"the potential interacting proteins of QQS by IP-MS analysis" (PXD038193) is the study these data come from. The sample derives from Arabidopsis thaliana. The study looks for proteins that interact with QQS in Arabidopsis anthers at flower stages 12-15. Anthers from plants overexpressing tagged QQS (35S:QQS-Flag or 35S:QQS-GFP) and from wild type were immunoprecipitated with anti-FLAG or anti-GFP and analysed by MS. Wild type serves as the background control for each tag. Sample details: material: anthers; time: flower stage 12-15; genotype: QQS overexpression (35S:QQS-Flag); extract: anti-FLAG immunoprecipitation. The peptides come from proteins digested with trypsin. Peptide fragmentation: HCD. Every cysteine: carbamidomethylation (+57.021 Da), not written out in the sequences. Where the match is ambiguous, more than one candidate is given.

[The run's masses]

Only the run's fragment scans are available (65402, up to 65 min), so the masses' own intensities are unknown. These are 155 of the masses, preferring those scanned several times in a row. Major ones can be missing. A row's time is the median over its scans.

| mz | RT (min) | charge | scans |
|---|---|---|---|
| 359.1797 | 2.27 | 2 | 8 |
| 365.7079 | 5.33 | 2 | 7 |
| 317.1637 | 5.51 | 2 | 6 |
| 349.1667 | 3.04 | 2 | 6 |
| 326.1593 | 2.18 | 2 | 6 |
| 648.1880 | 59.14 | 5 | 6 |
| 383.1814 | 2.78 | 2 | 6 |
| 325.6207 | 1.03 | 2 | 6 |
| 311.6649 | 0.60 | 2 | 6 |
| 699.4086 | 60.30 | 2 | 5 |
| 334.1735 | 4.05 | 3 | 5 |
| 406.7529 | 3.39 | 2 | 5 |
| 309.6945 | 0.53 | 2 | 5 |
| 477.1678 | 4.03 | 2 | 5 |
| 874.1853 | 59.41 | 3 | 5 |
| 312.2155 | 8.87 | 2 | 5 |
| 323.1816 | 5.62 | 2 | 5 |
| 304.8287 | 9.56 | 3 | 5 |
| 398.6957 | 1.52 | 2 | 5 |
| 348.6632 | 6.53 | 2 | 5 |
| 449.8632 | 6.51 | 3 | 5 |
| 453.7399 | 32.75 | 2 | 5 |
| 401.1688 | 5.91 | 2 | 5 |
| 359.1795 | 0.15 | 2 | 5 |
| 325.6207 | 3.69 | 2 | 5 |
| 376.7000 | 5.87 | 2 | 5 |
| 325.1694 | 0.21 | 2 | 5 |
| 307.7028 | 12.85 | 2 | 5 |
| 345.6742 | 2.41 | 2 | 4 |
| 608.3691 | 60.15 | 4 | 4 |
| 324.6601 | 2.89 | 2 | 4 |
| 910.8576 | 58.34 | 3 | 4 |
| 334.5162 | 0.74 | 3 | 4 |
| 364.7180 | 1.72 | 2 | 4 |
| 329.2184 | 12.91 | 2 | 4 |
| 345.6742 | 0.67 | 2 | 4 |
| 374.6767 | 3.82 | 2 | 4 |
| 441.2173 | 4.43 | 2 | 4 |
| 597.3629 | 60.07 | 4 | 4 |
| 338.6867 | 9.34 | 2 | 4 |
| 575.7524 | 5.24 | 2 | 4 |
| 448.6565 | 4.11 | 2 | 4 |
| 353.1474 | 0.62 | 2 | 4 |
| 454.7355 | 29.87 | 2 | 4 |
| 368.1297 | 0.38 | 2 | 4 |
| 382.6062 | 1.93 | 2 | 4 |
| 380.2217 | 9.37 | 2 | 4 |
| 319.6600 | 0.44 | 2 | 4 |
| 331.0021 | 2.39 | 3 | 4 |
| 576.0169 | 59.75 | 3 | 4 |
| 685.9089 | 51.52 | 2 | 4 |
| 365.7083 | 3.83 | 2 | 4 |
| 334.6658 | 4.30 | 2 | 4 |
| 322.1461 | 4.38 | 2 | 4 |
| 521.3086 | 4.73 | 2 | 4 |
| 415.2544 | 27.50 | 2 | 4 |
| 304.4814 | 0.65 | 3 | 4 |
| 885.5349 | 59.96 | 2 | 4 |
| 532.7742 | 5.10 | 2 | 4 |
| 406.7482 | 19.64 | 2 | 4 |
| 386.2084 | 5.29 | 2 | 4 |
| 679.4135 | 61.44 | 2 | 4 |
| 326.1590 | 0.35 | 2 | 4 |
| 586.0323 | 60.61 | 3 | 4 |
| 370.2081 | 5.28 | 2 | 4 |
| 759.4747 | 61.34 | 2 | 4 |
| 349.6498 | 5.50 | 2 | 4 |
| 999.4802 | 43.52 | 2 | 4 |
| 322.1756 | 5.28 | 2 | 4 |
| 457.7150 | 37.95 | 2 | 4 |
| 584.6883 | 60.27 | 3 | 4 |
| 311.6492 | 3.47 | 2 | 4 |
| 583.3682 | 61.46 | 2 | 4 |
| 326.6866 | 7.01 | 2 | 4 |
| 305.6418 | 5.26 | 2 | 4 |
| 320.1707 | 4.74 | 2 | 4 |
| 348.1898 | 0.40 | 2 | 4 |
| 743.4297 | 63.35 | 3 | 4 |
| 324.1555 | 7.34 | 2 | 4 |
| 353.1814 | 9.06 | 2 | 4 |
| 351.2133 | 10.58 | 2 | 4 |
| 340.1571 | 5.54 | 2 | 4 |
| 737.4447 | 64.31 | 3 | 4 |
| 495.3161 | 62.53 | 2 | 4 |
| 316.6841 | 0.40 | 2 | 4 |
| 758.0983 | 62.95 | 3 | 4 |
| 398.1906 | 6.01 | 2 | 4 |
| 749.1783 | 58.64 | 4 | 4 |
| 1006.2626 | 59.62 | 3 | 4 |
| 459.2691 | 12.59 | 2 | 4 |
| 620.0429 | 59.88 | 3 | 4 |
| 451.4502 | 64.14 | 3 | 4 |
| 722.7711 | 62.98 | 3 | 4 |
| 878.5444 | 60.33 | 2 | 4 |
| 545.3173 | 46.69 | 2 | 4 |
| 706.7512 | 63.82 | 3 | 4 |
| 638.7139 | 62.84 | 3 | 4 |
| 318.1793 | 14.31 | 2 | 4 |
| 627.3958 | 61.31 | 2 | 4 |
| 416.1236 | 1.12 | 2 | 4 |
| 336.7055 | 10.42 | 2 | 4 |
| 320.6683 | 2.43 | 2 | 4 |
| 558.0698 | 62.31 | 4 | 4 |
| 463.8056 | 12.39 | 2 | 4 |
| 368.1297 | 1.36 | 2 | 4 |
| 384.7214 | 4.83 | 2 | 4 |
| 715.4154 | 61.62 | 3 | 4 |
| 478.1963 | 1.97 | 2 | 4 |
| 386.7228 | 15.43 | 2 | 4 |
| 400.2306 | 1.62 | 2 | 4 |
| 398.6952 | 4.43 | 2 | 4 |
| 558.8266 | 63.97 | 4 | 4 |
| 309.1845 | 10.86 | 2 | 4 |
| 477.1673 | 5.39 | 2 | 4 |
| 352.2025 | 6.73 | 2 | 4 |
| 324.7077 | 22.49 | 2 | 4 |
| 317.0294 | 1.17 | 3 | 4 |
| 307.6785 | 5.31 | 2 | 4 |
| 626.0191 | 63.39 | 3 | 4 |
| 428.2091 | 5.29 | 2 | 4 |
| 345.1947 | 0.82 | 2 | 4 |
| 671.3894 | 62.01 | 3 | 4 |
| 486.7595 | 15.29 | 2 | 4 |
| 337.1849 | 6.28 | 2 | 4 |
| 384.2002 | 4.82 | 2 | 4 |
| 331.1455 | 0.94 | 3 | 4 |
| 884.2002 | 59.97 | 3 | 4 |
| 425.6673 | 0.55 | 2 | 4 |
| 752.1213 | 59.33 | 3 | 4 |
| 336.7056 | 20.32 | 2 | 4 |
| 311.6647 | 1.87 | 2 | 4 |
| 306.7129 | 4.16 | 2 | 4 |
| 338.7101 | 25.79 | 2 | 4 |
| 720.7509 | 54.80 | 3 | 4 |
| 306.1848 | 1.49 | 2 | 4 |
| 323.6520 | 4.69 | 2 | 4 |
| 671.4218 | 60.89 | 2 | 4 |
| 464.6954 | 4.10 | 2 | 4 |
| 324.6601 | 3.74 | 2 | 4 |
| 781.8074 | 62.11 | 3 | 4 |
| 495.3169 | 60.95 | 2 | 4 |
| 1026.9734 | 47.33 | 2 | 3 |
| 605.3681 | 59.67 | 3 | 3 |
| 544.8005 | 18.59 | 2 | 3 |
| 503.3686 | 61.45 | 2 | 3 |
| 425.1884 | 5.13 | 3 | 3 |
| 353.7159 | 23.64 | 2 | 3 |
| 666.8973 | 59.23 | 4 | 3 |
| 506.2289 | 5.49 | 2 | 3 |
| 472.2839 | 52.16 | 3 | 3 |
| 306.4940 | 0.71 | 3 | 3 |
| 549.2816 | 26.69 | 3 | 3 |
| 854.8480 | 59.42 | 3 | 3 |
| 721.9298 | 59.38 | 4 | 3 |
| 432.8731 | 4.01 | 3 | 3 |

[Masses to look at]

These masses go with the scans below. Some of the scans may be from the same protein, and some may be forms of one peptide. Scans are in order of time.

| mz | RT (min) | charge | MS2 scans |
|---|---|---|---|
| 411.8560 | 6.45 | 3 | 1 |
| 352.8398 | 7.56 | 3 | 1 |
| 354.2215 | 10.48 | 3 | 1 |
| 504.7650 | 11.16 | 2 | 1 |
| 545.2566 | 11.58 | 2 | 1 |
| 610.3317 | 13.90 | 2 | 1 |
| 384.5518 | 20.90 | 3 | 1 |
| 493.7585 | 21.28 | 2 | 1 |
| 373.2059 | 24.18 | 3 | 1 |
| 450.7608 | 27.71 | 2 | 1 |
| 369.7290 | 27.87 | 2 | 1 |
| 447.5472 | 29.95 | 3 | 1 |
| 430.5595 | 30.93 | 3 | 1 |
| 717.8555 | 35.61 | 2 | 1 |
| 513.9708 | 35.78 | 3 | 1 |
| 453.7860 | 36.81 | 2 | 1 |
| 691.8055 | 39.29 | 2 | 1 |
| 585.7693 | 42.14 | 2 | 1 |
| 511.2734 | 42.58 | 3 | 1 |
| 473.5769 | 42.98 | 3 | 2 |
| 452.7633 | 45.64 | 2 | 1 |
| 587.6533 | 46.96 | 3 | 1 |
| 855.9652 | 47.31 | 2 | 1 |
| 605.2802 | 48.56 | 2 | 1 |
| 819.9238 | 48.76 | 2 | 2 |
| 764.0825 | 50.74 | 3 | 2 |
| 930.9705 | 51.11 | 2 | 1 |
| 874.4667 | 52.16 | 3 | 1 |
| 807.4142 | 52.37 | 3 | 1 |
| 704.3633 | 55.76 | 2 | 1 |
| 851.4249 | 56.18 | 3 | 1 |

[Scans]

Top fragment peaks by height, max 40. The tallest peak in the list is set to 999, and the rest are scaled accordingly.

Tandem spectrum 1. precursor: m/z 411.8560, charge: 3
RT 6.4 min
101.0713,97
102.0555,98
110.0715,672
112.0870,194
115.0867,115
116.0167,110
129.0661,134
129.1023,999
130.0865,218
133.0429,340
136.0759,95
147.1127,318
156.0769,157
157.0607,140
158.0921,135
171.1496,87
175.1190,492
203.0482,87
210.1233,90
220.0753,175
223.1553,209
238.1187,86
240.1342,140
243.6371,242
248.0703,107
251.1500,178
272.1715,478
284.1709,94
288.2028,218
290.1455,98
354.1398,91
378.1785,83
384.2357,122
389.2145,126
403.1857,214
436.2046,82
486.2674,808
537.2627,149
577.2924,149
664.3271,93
Annotation:
ion	m/z
y1	175.1190
y2	290.1455
y3	389.2145
y4	486.2674
y4(2+)	243.6371
y9(2+)	537.2627
b2	248.0703
y1-NH3	158.0921
a1	133.0429
a2	220.0753
imm. E	102.0555
imm. R-NH3	112.0870
Sequence: CSNEEKPVDR
Certainty: secure, 99%
From: Auxin transport protein BIG (BIG, Q9SRU2)

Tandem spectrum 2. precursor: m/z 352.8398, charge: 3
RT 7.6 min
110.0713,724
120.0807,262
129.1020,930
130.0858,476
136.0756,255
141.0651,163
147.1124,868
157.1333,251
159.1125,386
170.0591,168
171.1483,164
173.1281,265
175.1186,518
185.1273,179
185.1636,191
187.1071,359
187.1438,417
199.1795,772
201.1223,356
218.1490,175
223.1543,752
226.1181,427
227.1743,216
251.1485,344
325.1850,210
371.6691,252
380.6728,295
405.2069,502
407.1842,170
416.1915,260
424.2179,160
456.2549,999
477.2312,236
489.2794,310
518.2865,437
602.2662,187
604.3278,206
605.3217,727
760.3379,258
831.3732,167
Annotation:
ion	m/z
y1	175.1186
imm. H	110.0713
Sequence: LGGSTDVHDR
Certainty: uncertain, 60%
From: Auxin transport protein BIG (BIG, Q9SRU2), if the peptide is right

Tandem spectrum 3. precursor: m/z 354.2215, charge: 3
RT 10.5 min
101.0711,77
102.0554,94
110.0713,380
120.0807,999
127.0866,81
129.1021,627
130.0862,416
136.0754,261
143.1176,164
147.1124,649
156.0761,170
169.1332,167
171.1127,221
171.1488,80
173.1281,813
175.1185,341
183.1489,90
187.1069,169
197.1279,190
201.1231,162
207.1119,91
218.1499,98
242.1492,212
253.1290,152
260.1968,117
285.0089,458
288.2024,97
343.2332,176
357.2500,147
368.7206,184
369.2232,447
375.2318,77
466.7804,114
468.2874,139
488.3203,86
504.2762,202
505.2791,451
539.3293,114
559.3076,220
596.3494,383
Annotation:
ion	m/z
y1	147.1124
y2	260.1968
y3	357.2500
y6(2+)	368.7206
y8(2+)	466.7804
y1-H2O	129.1021
y1-NH3	130.0862
imm. E	102.0554
imm. H	110.0713
Sequence: KPVHIEPIK
Certainty: secure, 99%
From: Auxin transport protein BIG (BIG, Q9SRU2)

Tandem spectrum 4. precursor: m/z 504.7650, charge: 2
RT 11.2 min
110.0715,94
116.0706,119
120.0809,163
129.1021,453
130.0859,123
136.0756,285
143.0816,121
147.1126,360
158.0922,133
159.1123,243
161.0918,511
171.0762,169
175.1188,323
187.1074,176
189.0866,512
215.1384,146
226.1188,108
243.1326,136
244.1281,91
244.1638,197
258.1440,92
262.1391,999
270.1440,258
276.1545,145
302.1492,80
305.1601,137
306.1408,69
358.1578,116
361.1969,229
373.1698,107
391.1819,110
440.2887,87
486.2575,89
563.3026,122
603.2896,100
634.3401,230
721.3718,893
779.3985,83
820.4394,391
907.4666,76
Annotation:
ion	m/z
y1	147.1126
y2	276.1545
y5	563.3026
y6	634.3401
y7	721.3718
y8	820.4394
y9	907.4666
b2	189.0866
y1-H2O	129.1021
y1-NH3	130.0859
y2-H2O	258.1440
b2-H2O	171.0762
b3-H2O	270.1440
a2	161.0918
internal-SV-CO	159.1123
internal-SV	187.1074
internal-IE-CO	215.1384
internal-IE	243.1326
Sequence: TSVSASSIEK
Certainty: secure, 99%
From: Arginase 1, mitochondrial (ARGAH1, P46637)

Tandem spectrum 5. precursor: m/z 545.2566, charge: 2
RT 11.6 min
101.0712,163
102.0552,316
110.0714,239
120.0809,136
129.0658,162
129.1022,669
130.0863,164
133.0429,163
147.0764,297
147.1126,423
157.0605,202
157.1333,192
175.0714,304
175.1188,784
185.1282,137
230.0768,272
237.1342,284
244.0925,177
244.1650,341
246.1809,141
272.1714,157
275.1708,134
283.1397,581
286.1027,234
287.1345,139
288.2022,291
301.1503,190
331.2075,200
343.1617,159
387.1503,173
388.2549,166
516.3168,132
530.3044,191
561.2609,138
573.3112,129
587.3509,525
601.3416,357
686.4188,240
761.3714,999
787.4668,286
Annotation:
ion	m/z
y1	175.1188
y2	288.2022
y4	530.3044
y5	601.3416
y6	761.3714
b3	230.0768
imm. Q	101.0712
imm. C(cam)	133.0429
Sequence: GDGVCAQNLR
Certainty: secure, 99%
From: Auxin transport protein BIG (BIG, Q9SRU2)

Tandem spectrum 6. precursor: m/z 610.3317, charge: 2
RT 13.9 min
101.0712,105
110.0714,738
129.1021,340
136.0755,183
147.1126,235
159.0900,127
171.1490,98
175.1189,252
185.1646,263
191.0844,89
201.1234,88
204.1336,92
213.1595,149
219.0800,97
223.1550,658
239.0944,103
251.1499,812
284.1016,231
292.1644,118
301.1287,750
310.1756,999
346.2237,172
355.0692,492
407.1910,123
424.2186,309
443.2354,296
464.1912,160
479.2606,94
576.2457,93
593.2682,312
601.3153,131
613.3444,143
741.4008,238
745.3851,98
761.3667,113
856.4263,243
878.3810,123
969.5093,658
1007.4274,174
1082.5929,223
Annotation:
ion	m/z
y1	175.1189
y6	613.3444
y7	741.4008
y8	856.4263
y9	969.5093
y10	1082.5929
b2	251.1499
b4	479.2606
b3-H2O	346.2237
a2	223.1550
imm. Q	101.0712
imm. H	110.0714
Sequence: HLLDQGGPVQR
Certainty: secure, 99%
From: Auxin transport protein BIG (BIG, Q9SRU2)

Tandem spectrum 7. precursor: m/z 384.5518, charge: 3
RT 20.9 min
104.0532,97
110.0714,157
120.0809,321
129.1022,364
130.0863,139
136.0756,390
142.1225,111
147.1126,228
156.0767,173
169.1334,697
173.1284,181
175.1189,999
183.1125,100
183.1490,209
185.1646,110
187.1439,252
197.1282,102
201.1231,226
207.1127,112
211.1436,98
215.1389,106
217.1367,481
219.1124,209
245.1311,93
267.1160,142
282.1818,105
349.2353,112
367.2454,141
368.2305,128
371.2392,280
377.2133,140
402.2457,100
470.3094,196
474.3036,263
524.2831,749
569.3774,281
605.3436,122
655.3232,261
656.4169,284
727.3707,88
Annotation:
ion	m/z
y1	147.1126
y7	727.3707
b2	215.1389
y1-H2O	129.1022
y1-NH3	130.0863
b2-H2O	197.1282
a2	187.1439
imm. H	110.0714
Sequence: LTPLDSHLAGK
Certainty: probable, 90%
From: Uncharacterized protein (C24_LOCUS13173, A0A5S9XDM0)

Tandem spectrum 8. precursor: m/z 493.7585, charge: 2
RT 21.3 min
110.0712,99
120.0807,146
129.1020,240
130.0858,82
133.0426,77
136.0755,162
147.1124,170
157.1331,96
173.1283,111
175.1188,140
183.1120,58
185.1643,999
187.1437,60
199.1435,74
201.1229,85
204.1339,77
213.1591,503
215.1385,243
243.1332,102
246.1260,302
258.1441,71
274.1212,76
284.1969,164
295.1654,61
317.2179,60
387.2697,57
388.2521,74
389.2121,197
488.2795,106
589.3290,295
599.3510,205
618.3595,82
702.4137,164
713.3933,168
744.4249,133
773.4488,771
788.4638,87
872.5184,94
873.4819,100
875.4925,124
Annotation:
ion	m/z
y1	175.1188
y3	387.2697
y5	599.3510
y6	713.3933
b2	274.1212
a1	133.0426
a2	246.1260
Sequence: CLNPDVIR
Certainty: probable, 90%
From: Auxin transport protein BIG (BIG, Q9SRU2)

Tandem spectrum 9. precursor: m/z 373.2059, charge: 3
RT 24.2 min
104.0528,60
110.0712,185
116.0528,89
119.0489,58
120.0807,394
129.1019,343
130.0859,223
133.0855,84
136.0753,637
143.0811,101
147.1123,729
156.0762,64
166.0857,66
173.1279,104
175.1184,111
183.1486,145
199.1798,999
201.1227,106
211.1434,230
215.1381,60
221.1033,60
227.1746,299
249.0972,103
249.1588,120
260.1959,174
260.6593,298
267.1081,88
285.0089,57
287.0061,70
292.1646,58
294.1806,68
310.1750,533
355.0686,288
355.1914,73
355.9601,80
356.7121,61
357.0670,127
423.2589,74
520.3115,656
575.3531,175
Annotation:
ion	m/z
y1	147.1123
y2	294.1806
y5	575.3531
y6(2+)	356.7121
y1-H2O	129.1019
y1-NH3	130.0859
a2	249.1588
imm. H	110.0712
imm. F	120.0807
imm. Y	136.0753
Sequence: YIEHPALFK
Certainty: secure, 99%
From: Uncharacterized protein T5M16.14 (T5M16.14, Q9CAQ1)

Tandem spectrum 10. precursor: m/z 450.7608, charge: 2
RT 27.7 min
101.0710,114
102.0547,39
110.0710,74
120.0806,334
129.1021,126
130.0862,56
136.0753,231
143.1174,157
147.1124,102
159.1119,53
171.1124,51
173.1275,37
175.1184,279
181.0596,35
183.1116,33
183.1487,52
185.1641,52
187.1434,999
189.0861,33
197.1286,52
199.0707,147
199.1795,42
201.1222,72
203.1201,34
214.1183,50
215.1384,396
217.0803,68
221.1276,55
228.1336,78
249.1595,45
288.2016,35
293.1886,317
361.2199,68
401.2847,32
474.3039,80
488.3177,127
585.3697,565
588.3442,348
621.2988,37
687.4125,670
Annotation:
ion	m/z
y1	175.1184
y2	288.2016
y3	401.2847
y4	488.3177
y5	585.3697
y5(2+)	293.1886
b2	217.0803
b2-H2O	199.0707
a1	102.0547
a2	189.0861
Sequence: ESVPSLLR
Certainty: secure, 99%
From: Inositol 1,3,4-trisphosphate 5/6-kinase 4 (ITPK4, O80568)

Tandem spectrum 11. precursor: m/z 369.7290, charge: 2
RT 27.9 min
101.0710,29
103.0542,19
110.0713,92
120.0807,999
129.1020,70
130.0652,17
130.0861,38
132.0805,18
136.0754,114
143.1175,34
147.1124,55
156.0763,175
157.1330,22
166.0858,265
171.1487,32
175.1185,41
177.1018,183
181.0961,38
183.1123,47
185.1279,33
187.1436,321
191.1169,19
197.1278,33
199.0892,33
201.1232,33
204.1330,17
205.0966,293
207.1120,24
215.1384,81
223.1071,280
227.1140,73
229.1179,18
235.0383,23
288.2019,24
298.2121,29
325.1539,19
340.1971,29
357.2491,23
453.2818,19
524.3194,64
Annotation:
ion	m/z
y1	156.0763
y2	227.1140
y3	340.1971
y4	453.2818
y5	524.3194
b2	215.1384
b2-H2O	197.1278
a2	187.1436
internal-LAL	298.2121
imm. H	110.0713
Sequence: TLALLAH
Certainty: secure, 98%
From: Auxin transport protein BIG (BIG, Q9SRU2) (or a close relative)

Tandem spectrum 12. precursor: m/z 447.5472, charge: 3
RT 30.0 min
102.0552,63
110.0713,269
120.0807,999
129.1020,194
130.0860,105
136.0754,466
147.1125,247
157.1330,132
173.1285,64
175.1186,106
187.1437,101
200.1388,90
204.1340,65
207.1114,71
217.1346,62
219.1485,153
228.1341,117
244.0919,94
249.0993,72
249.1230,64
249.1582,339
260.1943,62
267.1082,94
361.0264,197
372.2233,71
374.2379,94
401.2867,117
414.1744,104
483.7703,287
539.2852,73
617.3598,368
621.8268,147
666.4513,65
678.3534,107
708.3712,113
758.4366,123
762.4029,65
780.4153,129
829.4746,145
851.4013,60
Annotation:
ion	m/z
y1	147.1125
y2	204.1340
y7	851.4013
y1-H2O	129.1020
y1-NH3	130.0860
imm. E	102.0552
imm. H	110.0713
imm. F	120.0807
Sequence: FDQVFESFHGK
Certainty: probable, 90%
From: Auxin transport protein BIG (BIG, Q9SRU2)

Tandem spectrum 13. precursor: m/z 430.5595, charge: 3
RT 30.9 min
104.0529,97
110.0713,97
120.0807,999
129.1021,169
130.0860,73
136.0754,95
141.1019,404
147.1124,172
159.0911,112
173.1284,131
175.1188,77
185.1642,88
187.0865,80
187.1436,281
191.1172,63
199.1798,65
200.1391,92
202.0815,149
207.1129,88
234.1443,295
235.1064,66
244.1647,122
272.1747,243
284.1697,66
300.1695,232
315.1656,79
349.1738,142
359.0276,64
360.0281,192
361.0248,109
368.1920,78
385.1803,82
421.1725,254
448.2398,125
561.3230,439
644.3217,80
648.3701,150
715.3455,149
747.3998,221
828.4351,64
Annotation:
ion	m/z
y1	147.1124
y2	284.1697
y5	644.3217
y6	715.3455
y7	828.4351
b2	235.1064
y1-H2O	129.1021
y1-NH3	130.0860
y6-H2O(2+)	349.1738
a2	207.1129
internal-SNL	315.1656
imm. H	110.0713
imm. F	120.0807
Sequence: FSNLIASCLHK
Certainty: secure, 99%
From: Auxin transport protein BIG (BIG, Q9SRU2)

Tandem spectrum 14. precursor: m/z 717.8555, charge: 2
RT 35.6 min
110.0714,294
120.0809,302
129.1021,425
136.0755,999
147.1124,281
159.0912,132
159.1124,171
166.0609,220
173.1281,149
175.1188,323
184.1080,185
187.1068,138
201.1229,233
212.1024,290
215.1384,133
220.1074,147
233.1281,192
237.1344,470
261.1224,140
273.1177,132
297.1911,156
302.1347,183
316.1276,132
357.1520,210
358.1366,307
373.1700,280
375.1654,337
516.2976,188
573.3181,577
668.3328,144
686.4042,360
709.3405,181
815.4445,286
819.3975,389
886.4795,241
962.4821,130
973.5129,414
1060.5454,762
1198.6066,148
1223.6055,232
Annotation:
ion	m/z
y1	175.1188
y4	516.2976
y5	573.3181
y6	686.4042
y7	815.4445
y8	886.4795
y9	973.5129
y10	1060.5454
y11	1223.6055
b2	212.1024
b3	375.1654
b3-H2O	357.1520
b3-NH3	358.1366
a2	184.1080
parent-NH3(2+)	709.3405
internal-PY-CO	233.1281
internal-PY	261.1224
imm. Y	136.0755
Sequence: NPYSSAEIGPLMR
Certainty: secure, 99%
From: Auxin transport protein BIG (BIG, Q9SRU2)

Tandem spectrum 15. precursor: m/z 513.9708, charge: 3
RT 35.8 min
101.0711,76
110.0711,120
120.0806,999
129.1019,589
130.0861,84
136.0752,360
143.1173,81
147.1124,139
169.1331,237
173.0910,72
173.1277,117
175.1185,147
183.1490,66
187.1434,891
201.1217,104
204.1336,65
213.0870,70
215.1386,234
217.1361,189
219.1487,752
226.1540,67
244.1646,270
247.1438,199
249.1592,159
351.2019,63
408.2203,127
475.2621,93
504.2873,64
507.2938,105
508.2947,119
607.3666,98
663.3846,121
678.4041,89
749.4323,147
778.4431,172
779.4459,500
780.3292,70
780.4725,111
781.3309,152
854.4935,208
Annotation:
ion	m/z
y1	147.1124
y2	244.1646
y8	854.4935
y12(2+)	663.3846
b2	215.1386
y1-H2O	129.1019
y1-NH3	130.0861
y2-H2O	226.1540
a2	187.1434
parent-NH3(3+)	508.2947
Sequence: TLETIKPISLEAPK
Certainty: probable, 90%
From: ubiquitinyl hydrolase 1 (AT9943_LOCUS350, A0A7G2DRW9)
Likely co-fragmented peptide: FVTAVVGFGK/2 at m/z 512.80, with y2 204.1336, b2 247.1438, y3 351.2019, y4 408.2203, y5 507.2938, y8 778.4431

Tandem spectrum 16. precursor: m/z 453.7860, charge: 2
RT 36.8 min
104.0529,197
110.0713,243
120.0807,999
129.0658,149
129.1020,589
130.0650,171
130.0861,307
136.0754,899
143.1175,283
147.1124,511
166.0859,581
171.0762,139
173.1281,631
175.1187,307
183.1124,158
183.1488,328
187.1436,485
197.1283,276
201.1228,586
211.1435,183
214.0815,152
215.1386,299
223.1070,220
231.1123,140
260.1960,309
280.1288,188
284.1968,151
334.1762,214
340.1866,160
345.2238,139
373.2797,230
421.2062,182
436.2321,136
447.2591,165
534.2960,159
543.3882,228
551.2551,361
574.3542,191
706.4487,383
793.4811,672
Annotation:
ion	m/z
y1	147.1124
y2	260.1960
y3	373.2797
y5	543.3882
y6	706.4487
y7	793.4811
b2	201.1228
b4	421.2062
b5	534.2960
y1-H2O	129.1020
y1-NH3	130.0861
b2-H2O	183.1124
a2	173.1281
internal-GIL	284.1968
internal-YGI	334.1762
internal-YGIL	447.2591
imm. Y	136.0754
Sequence: ISYGILIK
Certainty: secure, 99%
From: Small ribosomal subunit protein mL103 (rPPR7) (At4g36680, Q9M065)

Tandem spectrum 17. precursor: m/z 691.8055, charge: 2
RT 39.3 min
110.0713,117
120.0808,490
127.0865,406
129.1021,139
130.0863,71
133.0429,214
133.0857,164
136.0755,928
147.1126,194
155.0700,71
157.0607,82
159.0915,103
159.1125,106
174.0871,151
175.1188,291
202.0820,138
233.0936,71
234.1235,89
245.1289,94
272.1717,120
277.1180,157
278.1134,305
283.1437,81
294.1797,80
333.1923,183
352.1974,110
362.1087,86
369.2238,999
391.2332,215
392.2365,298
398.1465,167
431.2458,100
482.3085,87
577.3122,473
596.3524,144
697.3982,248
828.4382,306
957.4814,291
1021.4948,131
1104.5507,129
Annotation:
ion	m/z
y1	147.1126
y2	333.1923
y4	577.3122
y8	1021.4948
b2	202.0820
b3	362.1087
y1-H2O	129.1021
y1-NH3	130.0863
a2	174.0871
imm. F	120.0808
imm. C(cam)	133.0429
imm. W	159.0915
Sequence: NSCSEIDPFWK
Certainty: secure, 99%
From: Auxin transport protein BIG (BIG, Q9SRU2)
Likely co-fragmented peptide: GGYFEMTNLPPR/2 at m/z 691.33, with y1 175.1188, y2 272.1717, b3 278.1134, y3 369.2238, y4 482.3085, y5 596.3524, y6 697.3982, y7 828.4382, y8 957.4814, y9 1104.5507

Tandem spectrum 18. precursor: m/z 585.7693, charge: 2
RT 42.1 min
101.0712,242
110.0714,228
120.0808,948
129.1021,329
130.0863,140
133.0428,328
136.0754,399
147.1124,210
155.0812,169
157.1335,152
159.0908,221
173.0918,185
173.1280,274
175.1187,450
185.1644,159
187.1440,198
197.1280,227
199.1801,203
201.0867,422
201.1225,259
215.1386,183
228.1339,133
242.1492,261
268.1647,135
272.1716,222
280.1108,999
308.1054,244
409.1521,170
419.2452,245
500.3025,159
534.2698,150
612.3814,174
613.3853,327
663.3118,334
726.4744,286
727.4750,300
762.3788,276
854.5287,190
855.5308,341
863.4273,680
Annotation:
ion	m/z
y1	175.1187
y3	419.2452
y4	534.2698
y5	663.3118
y6	762.3788
y7	863.4273
b2	308.1054
b3	409.1521
a1	133.0428
a2	280.1108
internal-TV-CO	173.1280
internal-TV	201.1225
imm. F	120.0808
Sequence: CFTVEDIMR
Certainty: secure, 99%
From: Auxin transport protein BIG (BIG, Q9SRU2)

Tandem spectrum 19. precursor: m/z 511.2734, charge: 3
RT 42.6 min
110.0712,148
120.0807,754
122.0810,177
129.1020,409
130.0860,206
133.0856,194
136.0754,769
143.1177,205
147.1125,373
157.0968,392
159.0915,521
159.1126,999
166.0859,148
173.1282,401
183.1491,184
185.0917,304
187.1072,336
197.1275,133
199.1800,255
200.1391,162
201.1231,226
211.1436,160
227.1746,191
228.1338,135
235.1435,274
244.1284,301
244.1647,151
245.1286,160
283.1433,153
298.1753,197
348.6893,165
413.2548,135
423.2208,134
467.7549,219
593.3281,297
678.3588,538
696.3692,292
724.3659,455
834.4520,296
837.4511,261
Annotation: no assignments
Sequence: no reliable match

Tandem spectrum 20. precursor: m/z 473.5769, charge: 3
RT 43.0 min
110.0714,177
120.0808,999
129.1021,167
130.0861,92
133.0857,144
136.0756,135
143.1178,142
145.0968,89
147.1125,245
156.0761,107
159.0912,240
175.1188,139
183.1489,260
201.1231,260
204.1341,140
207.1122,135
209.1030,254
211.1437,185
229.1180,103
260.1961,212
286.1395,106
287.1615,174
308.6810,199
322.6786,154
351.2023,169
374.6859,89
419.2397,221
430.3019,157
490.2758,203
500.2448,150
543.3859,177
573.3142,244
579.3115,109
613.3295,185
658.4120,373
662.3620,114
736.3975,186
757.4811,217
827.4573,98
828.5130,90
Annotation:
ion	m/z
y1	147.1125
y4	500.2448
y5	613.3295
y7	827.4573
y1-H2O	129.1021
y1-NH3	130.0861
a2	207.1122
imm. H	110.0714
imm. F	120.0808
Sequence: FSDIETLIESHK
Certainty: probable, 90%
From: Small ribosomal subunit protein mL103 (rPPR7) (At4g36680, Q9M065)

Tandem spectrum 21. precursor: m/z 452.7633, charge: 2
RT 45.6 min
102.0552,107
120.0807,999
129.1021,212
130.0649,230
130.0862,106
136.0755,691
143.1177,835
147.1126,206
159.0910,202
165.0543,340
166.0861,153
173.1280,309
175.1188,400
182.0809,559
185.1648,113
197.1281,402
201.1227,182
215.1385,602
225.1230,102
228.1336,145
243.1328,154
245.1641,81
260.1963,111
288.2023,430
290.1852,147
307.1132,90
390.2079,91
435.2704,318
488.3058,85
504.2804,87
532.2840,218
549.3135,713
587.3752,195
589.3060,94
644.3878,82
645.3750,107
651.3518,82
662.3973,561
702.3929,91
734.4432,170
Annotation:
ion	m/z
y1	175.1188
y2	288.2023
y3	435.2704
y4	549.3135
y5	662.3973
b2	243.1328
y4-NH3	532.2840
y5-NH3	645.3750
b2-H2O	225.1230
a1	102.0552
a2	215.1385
internal-LN	228.1336
imm. F	120.0807
Sequence: ELLNFLR
Certainty: probable, 90%
From: Auxin transport protein BIG (BIG, Q9SRU2)

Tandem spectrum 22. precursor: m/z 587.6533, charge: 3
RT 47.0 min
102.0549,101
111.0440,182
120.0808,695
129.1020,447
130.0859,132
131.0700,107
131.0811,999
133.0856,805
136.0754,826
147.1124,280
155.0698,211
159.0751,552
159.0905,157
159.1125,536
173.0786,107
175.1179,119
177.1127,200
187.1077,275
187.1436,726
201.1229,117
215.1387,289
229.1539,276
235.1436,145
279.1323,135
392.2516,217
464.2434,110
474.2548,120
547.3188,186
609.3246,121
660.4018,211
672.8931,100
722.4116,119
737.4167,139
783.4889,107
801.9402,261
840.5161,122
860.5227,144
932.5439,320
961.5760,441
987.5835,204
Annotation:
ion	m/z
y1	147.1124
y5	609.3246
y6	722.4116
y8	932.5439
y12(2+)	672.8931
y13(2+)	737.4167
y14(2+)	801.9402
b2	159.0751
y1-H2O	129.1020
y1-NH3	130.0859
a2	131.0811
imm. E	102.0549
imm. F	120.0808
Sequence: SAEENGLKPILFDSLK
Certainty: probable, 90%
From: Inositol 1,3,4-trisphosphate 5/6-kinase 4 (ITPK4, O80568)

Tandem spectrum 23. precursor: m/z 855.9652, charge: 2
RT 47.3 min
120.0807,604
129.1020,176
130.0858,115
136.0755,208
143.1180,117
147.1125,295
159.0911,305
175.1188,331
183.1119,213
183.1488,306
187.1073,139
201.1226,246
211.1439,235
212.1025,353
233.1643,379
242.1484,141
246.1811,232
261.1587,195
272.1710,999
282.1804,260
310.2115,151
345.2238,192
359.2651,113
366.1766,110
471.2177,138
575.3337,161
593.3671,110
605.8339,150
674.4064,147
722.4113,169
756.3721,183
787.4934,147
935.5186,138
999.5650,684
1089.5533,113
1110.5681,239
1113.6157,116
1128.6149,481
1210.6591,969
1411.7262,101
Annotation:
ion	m/z
y1	175.1188
y3	345.2238
y5	575.3337
y6	674.4064
y7	787.4934
y9	999.5650
y10	1113.6157
y11	1210.6591
y11(2+)	605.8339
y13	1411.7262
b2	201.1226
b2-H2O	183.1119
b3-H2O	282.1804
Sequence: ISVSNPNPDIVMVGIR
Certainty: secure, 99%
From: Auxin transport protein BIG (BIG, Q9SRU2)

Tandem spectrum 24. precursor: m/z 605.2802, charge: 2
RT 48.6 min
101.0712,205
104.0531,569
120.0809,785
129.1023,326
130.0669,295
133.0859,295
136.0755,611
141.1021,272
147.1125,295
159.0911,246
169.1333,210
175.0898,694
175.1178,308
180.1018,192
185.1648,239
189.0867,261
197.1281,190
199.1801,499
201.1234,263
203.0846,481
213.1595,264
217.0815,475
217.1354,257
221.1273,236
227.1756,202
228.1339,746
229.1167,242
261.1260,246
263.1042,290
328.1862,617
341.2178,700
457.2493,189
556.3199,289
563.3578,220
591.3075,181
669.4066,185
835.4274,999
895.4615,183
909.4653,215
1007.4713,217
Annotation:
ion	m/z
y1	175.1178
y4	591.3075
y6	835.4274
y8	1007.4713
b2	203.0846
a2	175.0898
imm. M	104.0531
imm. F	120.0809
imm. W	159.0911
Sequence: MAGDPFWVMR
Certainty: probable, 90%
From: Homoarginine-6-hydroxylase 2-ODD-C23.1 (2ODDC23.1, Q84MB6)

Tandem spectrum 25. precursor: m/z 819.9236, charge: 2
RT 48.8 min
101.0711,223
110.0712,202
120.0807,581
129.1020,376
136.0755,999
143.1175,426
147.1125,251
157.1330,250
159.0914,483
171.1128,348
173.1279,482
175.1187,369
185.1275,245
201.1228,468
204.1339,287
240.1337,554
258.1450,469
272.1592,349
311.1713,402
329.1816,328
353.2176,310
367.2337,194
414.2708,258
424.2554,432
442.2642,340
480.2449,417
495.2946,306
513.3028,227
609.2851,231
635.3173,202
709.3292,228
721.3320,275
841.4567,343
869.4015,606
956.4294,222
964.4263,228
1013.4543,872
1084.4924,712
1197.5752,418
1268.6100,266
Annotation:
ion	m/z
y1	147.1125
y2	204.1339
y4	480.2449
y5	609.2851
y7	869.4015
y8	956.4294
y9	1013.4543
y10	1084.4924
y11	1197.5752
y12	1268.6100
b2	171.1128
b3	258.1450
b5	442.2642
y1-H2O	129.1020
b3-H2O	240.1337
b4-H2O	353.2176
b5-H2O	424.2554
a2	143.1175
a5	414.2708
internal-LA-CO	157.1330
internal-IS-CO	173.1279
internal-LA	185.1275
internal-IS	201.1228
internal-SLA	272.1592
internal-LAGS	329.1816
imm. F	120.0807
imm. Y	136.0755
Sequence: GISLALAGSPYEFEGK
Certainty: secure, 99%
From: Homoarginine-6-hydroxylase 2-ODD-C23.1 (2ODDC23.1, Q84MB6)

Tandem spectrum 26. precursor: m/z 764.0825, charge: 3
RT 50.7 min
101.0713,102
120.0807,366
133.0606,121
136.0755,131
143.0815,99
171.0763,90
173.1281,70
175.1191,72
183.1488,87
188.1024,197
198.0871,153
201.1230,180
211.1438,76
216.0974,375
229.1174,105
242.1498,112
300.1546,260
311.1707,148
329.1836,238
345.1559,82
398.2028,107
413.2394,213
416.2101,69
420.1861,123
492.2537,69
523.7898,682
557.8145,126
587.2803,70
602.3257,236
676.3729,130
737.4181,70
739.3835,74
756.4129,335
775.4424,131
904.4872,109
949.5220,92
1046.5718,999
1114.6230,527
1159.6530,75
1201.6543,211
Annotation:
ion	m/z
y1	175.1191
y6	602.3257
y7	739.3835
y9	949.5220
y10	1046.5718
y10(2+)	523.7898
y11	1159.6530
b2	216.0974
b4	420.1861
b2-H2O	198.0871
b3-H2O	345.1559
b6-NH3	587.2803
a2	188.1024
internal-AA	143.0815
internal-SL-CO	173.1281
internal-IP-CO	183.1488
internal-SL	201.1230
internal-IP	211.1438
internal-LQ	242.1498
internal-SLQ-H2O	311.1707
internal-SLQ	329.1836
imm. Q	101.0713
imm. F	120.0807
Sequence: NTFGLAAAGSLQIPPLHPATSAR
Certainty: probable, 90%
From: Beta-adaptin-like protein B (BETAB-AD, Q9SUS3)

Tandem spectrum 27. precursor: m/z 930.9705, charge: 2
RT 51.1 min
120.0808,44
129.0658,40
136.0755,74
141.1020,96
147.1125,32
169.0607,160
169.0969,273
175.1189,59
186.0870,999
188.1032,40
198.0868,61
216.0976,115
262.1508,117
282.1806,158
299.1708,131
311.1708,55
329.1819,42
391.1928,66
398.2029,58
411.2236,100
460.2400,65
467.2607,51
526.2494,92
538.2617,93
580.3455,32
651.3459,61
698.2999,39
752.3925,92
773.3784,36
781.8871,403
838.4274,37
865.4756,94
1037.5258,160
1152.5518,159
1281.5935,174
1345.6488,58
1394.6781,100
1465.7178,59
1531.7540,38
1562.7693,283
Annotation:
ion	m/z
y1	175.1189
y2	262.1508
y3	391.1928
y4	538.2617
y5	651.3459
y6	752.3925
y7	865.4756
y9	1037.5258
y10	1152.5518
y11	1281.5935
y12	1394.6781
y13	1465.7178
y14	1562.7693
y14(2+)	781.8871
y15(2+)	838.4274
b2	186.0870
b3	299.1708
b5	467.2607
b6	580.3455
y14-NH3(2+)	773.3784
b2-NH3	169.0607
internal-PA-CO	141.1020
internal-PA	169.0969
internal-IPA	282.1806
internal-PALE	411.2236
internal-PALED	526.2494
imm. F	120.0808
Sequence: GQIPALEDGDLTLFESR
Certainty: secure, 99%
From: Glutathione S-transferase F8, chloroplastic (GSTF8, Q96266)

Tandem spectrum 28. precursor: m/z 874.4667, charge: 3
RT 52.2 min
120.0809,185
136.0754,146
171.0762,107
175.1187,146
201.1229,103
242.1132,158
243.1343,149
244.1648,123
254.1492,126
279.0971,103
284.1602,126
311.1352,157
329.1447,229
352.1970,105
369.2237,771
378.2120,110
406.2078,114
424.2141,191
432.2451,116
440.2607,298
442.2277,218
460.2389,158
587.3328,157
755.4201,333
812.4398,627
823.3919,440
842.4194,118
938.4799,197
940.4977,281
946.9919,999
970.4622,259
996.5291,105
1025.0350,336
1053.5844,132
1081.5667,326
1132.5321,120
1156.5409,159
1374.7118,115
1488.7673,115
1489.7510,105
Annotation:
ion	m/z
y1	175.1187
y3	369.2237
y4	440.2607
y5	587.3328
y7	755.4201
y7(2+)	378.2120
y8	812.4398
y9	940.4977
y10	1053.5844
y13	1374.7118
y14	1488.7673
y18(2+)	946.9919
y19(2+)	996.5291
y20(2+)	1025.0350
y21(2+)	1081.5667
b5	460.2389
y3-NH3	352.1970
y18-NH3(2+)	938.4799
b3-H2O	242.1132
b4-H2O	329.1447
b5-H2O	442.2277
a5	432.2451
internal-SL	201.1229
internal-GVP	254.1492
imm. F	120.0809
Sequence: ASTSLLGVPLGHNSSFLQGPAFAPPR
Certainty: secure, 99%
From: Arginase 1, mitochondrial (ARGAH1, P46637)

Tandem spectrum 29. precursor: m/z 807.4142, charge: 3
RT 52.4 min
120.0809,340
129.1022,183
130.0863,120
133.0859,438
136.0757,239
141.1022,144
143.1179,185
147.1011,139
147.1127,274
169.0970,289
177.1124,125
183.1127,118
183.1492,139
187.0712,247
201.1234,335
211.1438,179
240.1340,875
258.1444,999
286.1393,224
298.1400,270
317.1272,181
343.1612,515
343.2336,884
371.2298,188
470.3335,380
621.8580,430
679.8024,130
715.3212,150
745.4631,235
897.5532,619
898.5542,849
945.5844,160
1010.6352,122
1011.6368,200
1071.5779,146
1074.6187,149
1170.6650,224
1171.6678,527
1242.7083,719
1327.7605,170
Annotation:
ion	m/z
y1	147.1127
y9	1071.5779
y10	1170.6650
y1-H2O	129.1022
y1-NH3	130.0863
y2-NH3	258.1444
imm. F	120.0809
Sequence: AALSTFSEGDLSAVNELNNLVQK
Certainty: uncertain, 60%
From: Auxin transport protein BIG (BIG, Q9SRU2), if the peptide is right
Likely co-fragmented peptide: LSGLPAETVFQPLLK/2 at m/z 806.97, with b2 201.1234, b4 371.2298, y4 470.3335, y6 745.4631, y9 1074.6187, y11 1242.7083

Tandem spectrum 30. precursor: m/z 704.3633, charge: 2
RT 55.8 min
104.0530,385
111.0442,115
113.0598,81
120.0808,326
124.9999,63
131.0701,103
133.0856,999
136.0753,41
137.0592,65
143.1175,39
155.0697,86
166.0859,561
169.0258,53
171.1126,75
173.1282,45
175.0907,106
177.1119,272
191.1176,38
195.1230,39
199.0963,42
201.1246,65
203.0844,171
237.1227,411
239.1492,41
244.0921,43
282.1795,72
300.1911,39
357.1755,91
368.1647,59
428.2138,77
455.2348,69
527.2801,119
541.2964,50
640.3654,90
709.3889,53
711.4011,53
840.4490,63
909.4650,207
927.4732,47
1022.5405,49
Annotation:
ion	m/z
y1	166.0859
y2	237.1227
y3	368.1647
b2	171.1126
b5	527.2801
b6	640.3654
b7	711.4011
b8	840.4490
b9	927.4732
b9-H2O	909.4650
b10-H2O	1022.5405
a2	143.1175
internal-SI-CO	173.1282
internal-MA-CO	175.0907
internal-SI	201.1246
internal-MA	203.0844
internal-NE	244.0921
internal-INE	357.1755
internal-AINE	428.2138
imm. M	104.0530
imm. F	120.0808
Sequence: VAINEIAESIMAF
Certainty: secure, 99%
From: Probable mitochondrial-processing peptidase subunit beta, mitochondrial (MPPbeta, Q42290)

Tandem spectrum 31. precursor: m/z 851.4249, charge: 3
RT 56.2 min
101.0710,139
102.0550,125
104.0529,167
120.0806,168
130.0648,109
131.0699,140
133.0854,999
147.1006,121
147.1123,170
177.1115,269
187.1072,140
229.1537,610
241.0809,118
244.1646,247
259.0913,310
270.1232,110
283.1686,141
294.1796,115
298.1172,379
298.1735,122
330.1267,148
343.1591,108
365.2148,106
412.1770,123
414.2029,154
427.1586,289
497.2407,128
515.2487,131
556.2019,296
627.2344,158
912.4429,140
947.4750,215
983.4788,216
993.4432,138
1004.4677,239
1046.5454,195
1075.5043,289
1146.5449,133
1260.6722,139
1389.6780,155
Annotation:
ion	m/z
y1	147.1123
y2	244.1646
y8	912.4429
y9	983.4788
b3	343.1591
b4-H2O	412.1770
a2	187.1072
imm. Q	101.0710
imm. E	102.0550
imm. F	120.0806
Sequence: DVQSIENDGSLLQAVASFTDAFPK
Certainty: uncertain, 60%
From: Auxin transport protein BIG (BIG, Q9SRU2), if the peptide is right

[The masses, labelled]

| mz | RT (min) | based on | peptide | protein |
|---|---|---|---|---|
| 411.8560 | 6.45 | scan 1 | CSNEEKPVDR | BIG |
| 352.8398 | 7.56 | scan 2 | LGGSTDVHDR (uncertain) | BIG, if the peptide is right |
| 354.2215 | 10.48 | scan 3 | KPVHIEPIK | BIG |
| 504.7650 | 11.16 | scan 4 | TSVSASSIEK | ARGAH1 |
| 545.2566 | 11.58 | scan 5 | GDGVCAQNLR | BIG |
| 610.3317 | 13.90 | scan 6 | HLLDQGGPVQR | BIG |
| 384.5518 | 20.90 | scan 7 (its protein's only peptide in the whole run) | LTPLDSHLAGK | Uncharacterized protein (A0A5S9XDM0) (rests on one peptide) |
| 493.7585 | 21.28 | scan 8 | CLNPDVIR | BIG |
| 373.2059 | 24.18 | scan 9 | YIEHPALFK | T5M16.14 |
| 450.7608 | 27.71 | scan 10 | ESVPSLLR | ITPK4 |
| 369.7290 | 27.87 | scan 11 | TLALLAH | BIG (or a close relative) |
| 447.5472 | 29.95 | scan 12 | FDQVFESFHGK | BIG |
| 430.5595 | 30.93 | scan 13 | FSNLIASCLHK | BIG |
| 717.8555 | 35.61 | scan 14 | NPYSSAEIGPLMR | BIG |
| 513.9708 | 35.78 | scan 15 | TLETIKPISLEAPK | ubiquitinyl hydrolase 1 (A0A7G2DRW9) |
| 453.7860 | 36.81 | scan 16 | ISYGILIK | At4g36680 |
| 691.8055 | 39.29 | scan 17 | NSCSEIDPFWK | BIG |
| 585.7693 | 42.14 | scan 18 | CFTVEDIMR | BIG |
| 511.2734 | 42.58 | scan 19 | unknown | - |
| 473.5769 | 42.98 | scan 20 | FSDIETLIESHK | At4g36680 |
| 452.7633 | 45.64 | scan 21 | ELLNFLR | BIG |
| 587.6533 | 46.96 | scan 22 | SAEENGLKPILFDSLK | ITPK4 |
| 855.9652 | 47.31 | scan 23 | ISVSNPNPDIVMVGIR | BIG |
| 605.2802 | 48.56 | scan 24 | MAGDPFWVMR | 2ODDC23.1 |
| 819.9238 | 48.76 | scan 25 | GISLALAGSPYEFEGK | 2ODDC23.1 |
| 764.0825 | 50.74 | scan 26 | NTFGLAAAGSLQIPPLHPATSAR | BETAB-AD |
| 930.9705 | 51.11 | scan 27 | GQIPALEDGDLTLFESR | GSTF8 |
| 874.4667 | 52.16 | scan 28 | ASTSLLGVPLGHNSSFLQGPAFAPPR | ARGAH1 |
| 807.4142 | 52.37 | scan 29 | AALSTFSEGDLSAVNELNNLVQK (uncertain) | BIG, if the peptide is right |
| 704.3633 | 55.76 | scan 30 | VAINEIAESIMAF | MPPbeta |
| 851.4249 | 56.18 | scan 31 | DVQSIENDGSLLQAVASFTDAFPK (uncertain) | BIG, if the peptide is right |

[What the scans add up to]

- Scans 1, 3, 5, 6, 8, 11, 12, 13, 14, 17, 18, 21 and 23: 13 peptides of Auxin transport protein BIG (BIG, Q9SRU2). These scans cover residues 202-211, 462-470, 563-569, 665-671, 741-751, 1007-1017, 1198-1208, 2078-2087, 2213-2228, 3287-3294, 4180-4192, 4867-4877 and 5011-5019 of its 5098 residues. 1 of the peptides could also come from a close relative. Scans 2, 29 and 31 may belong here too.
- Scans 4 and 28: 2 peptides of Arginase 1, mitochondrial (ARGAH1, P46637). These scans cover residues 22-31 and 63-88 of its 342 residues.
- Scans 10 and 22: 2 peptides of Inositol 1,3,4-trisphosphate 5/6-kinase 4 (ITPK4, O80568). These scans cover residues 25-32 and 385-400 of its 488 residues.
- Scans 16 and 20: 2 peptides of Small ribosomal subunit protein mL103 (rPPR7) (At4g36680, Q9M065). These scans cover residues 83-94 and 175-182 of its 412 residues.
- Scans 24 and 25: 2 peptides of Homoarginine-6-hydroxylase 2-ODD-C23.1 (2ODDC23.1, Q84MB6). These scans cover residues 162-187 of its 332 residues.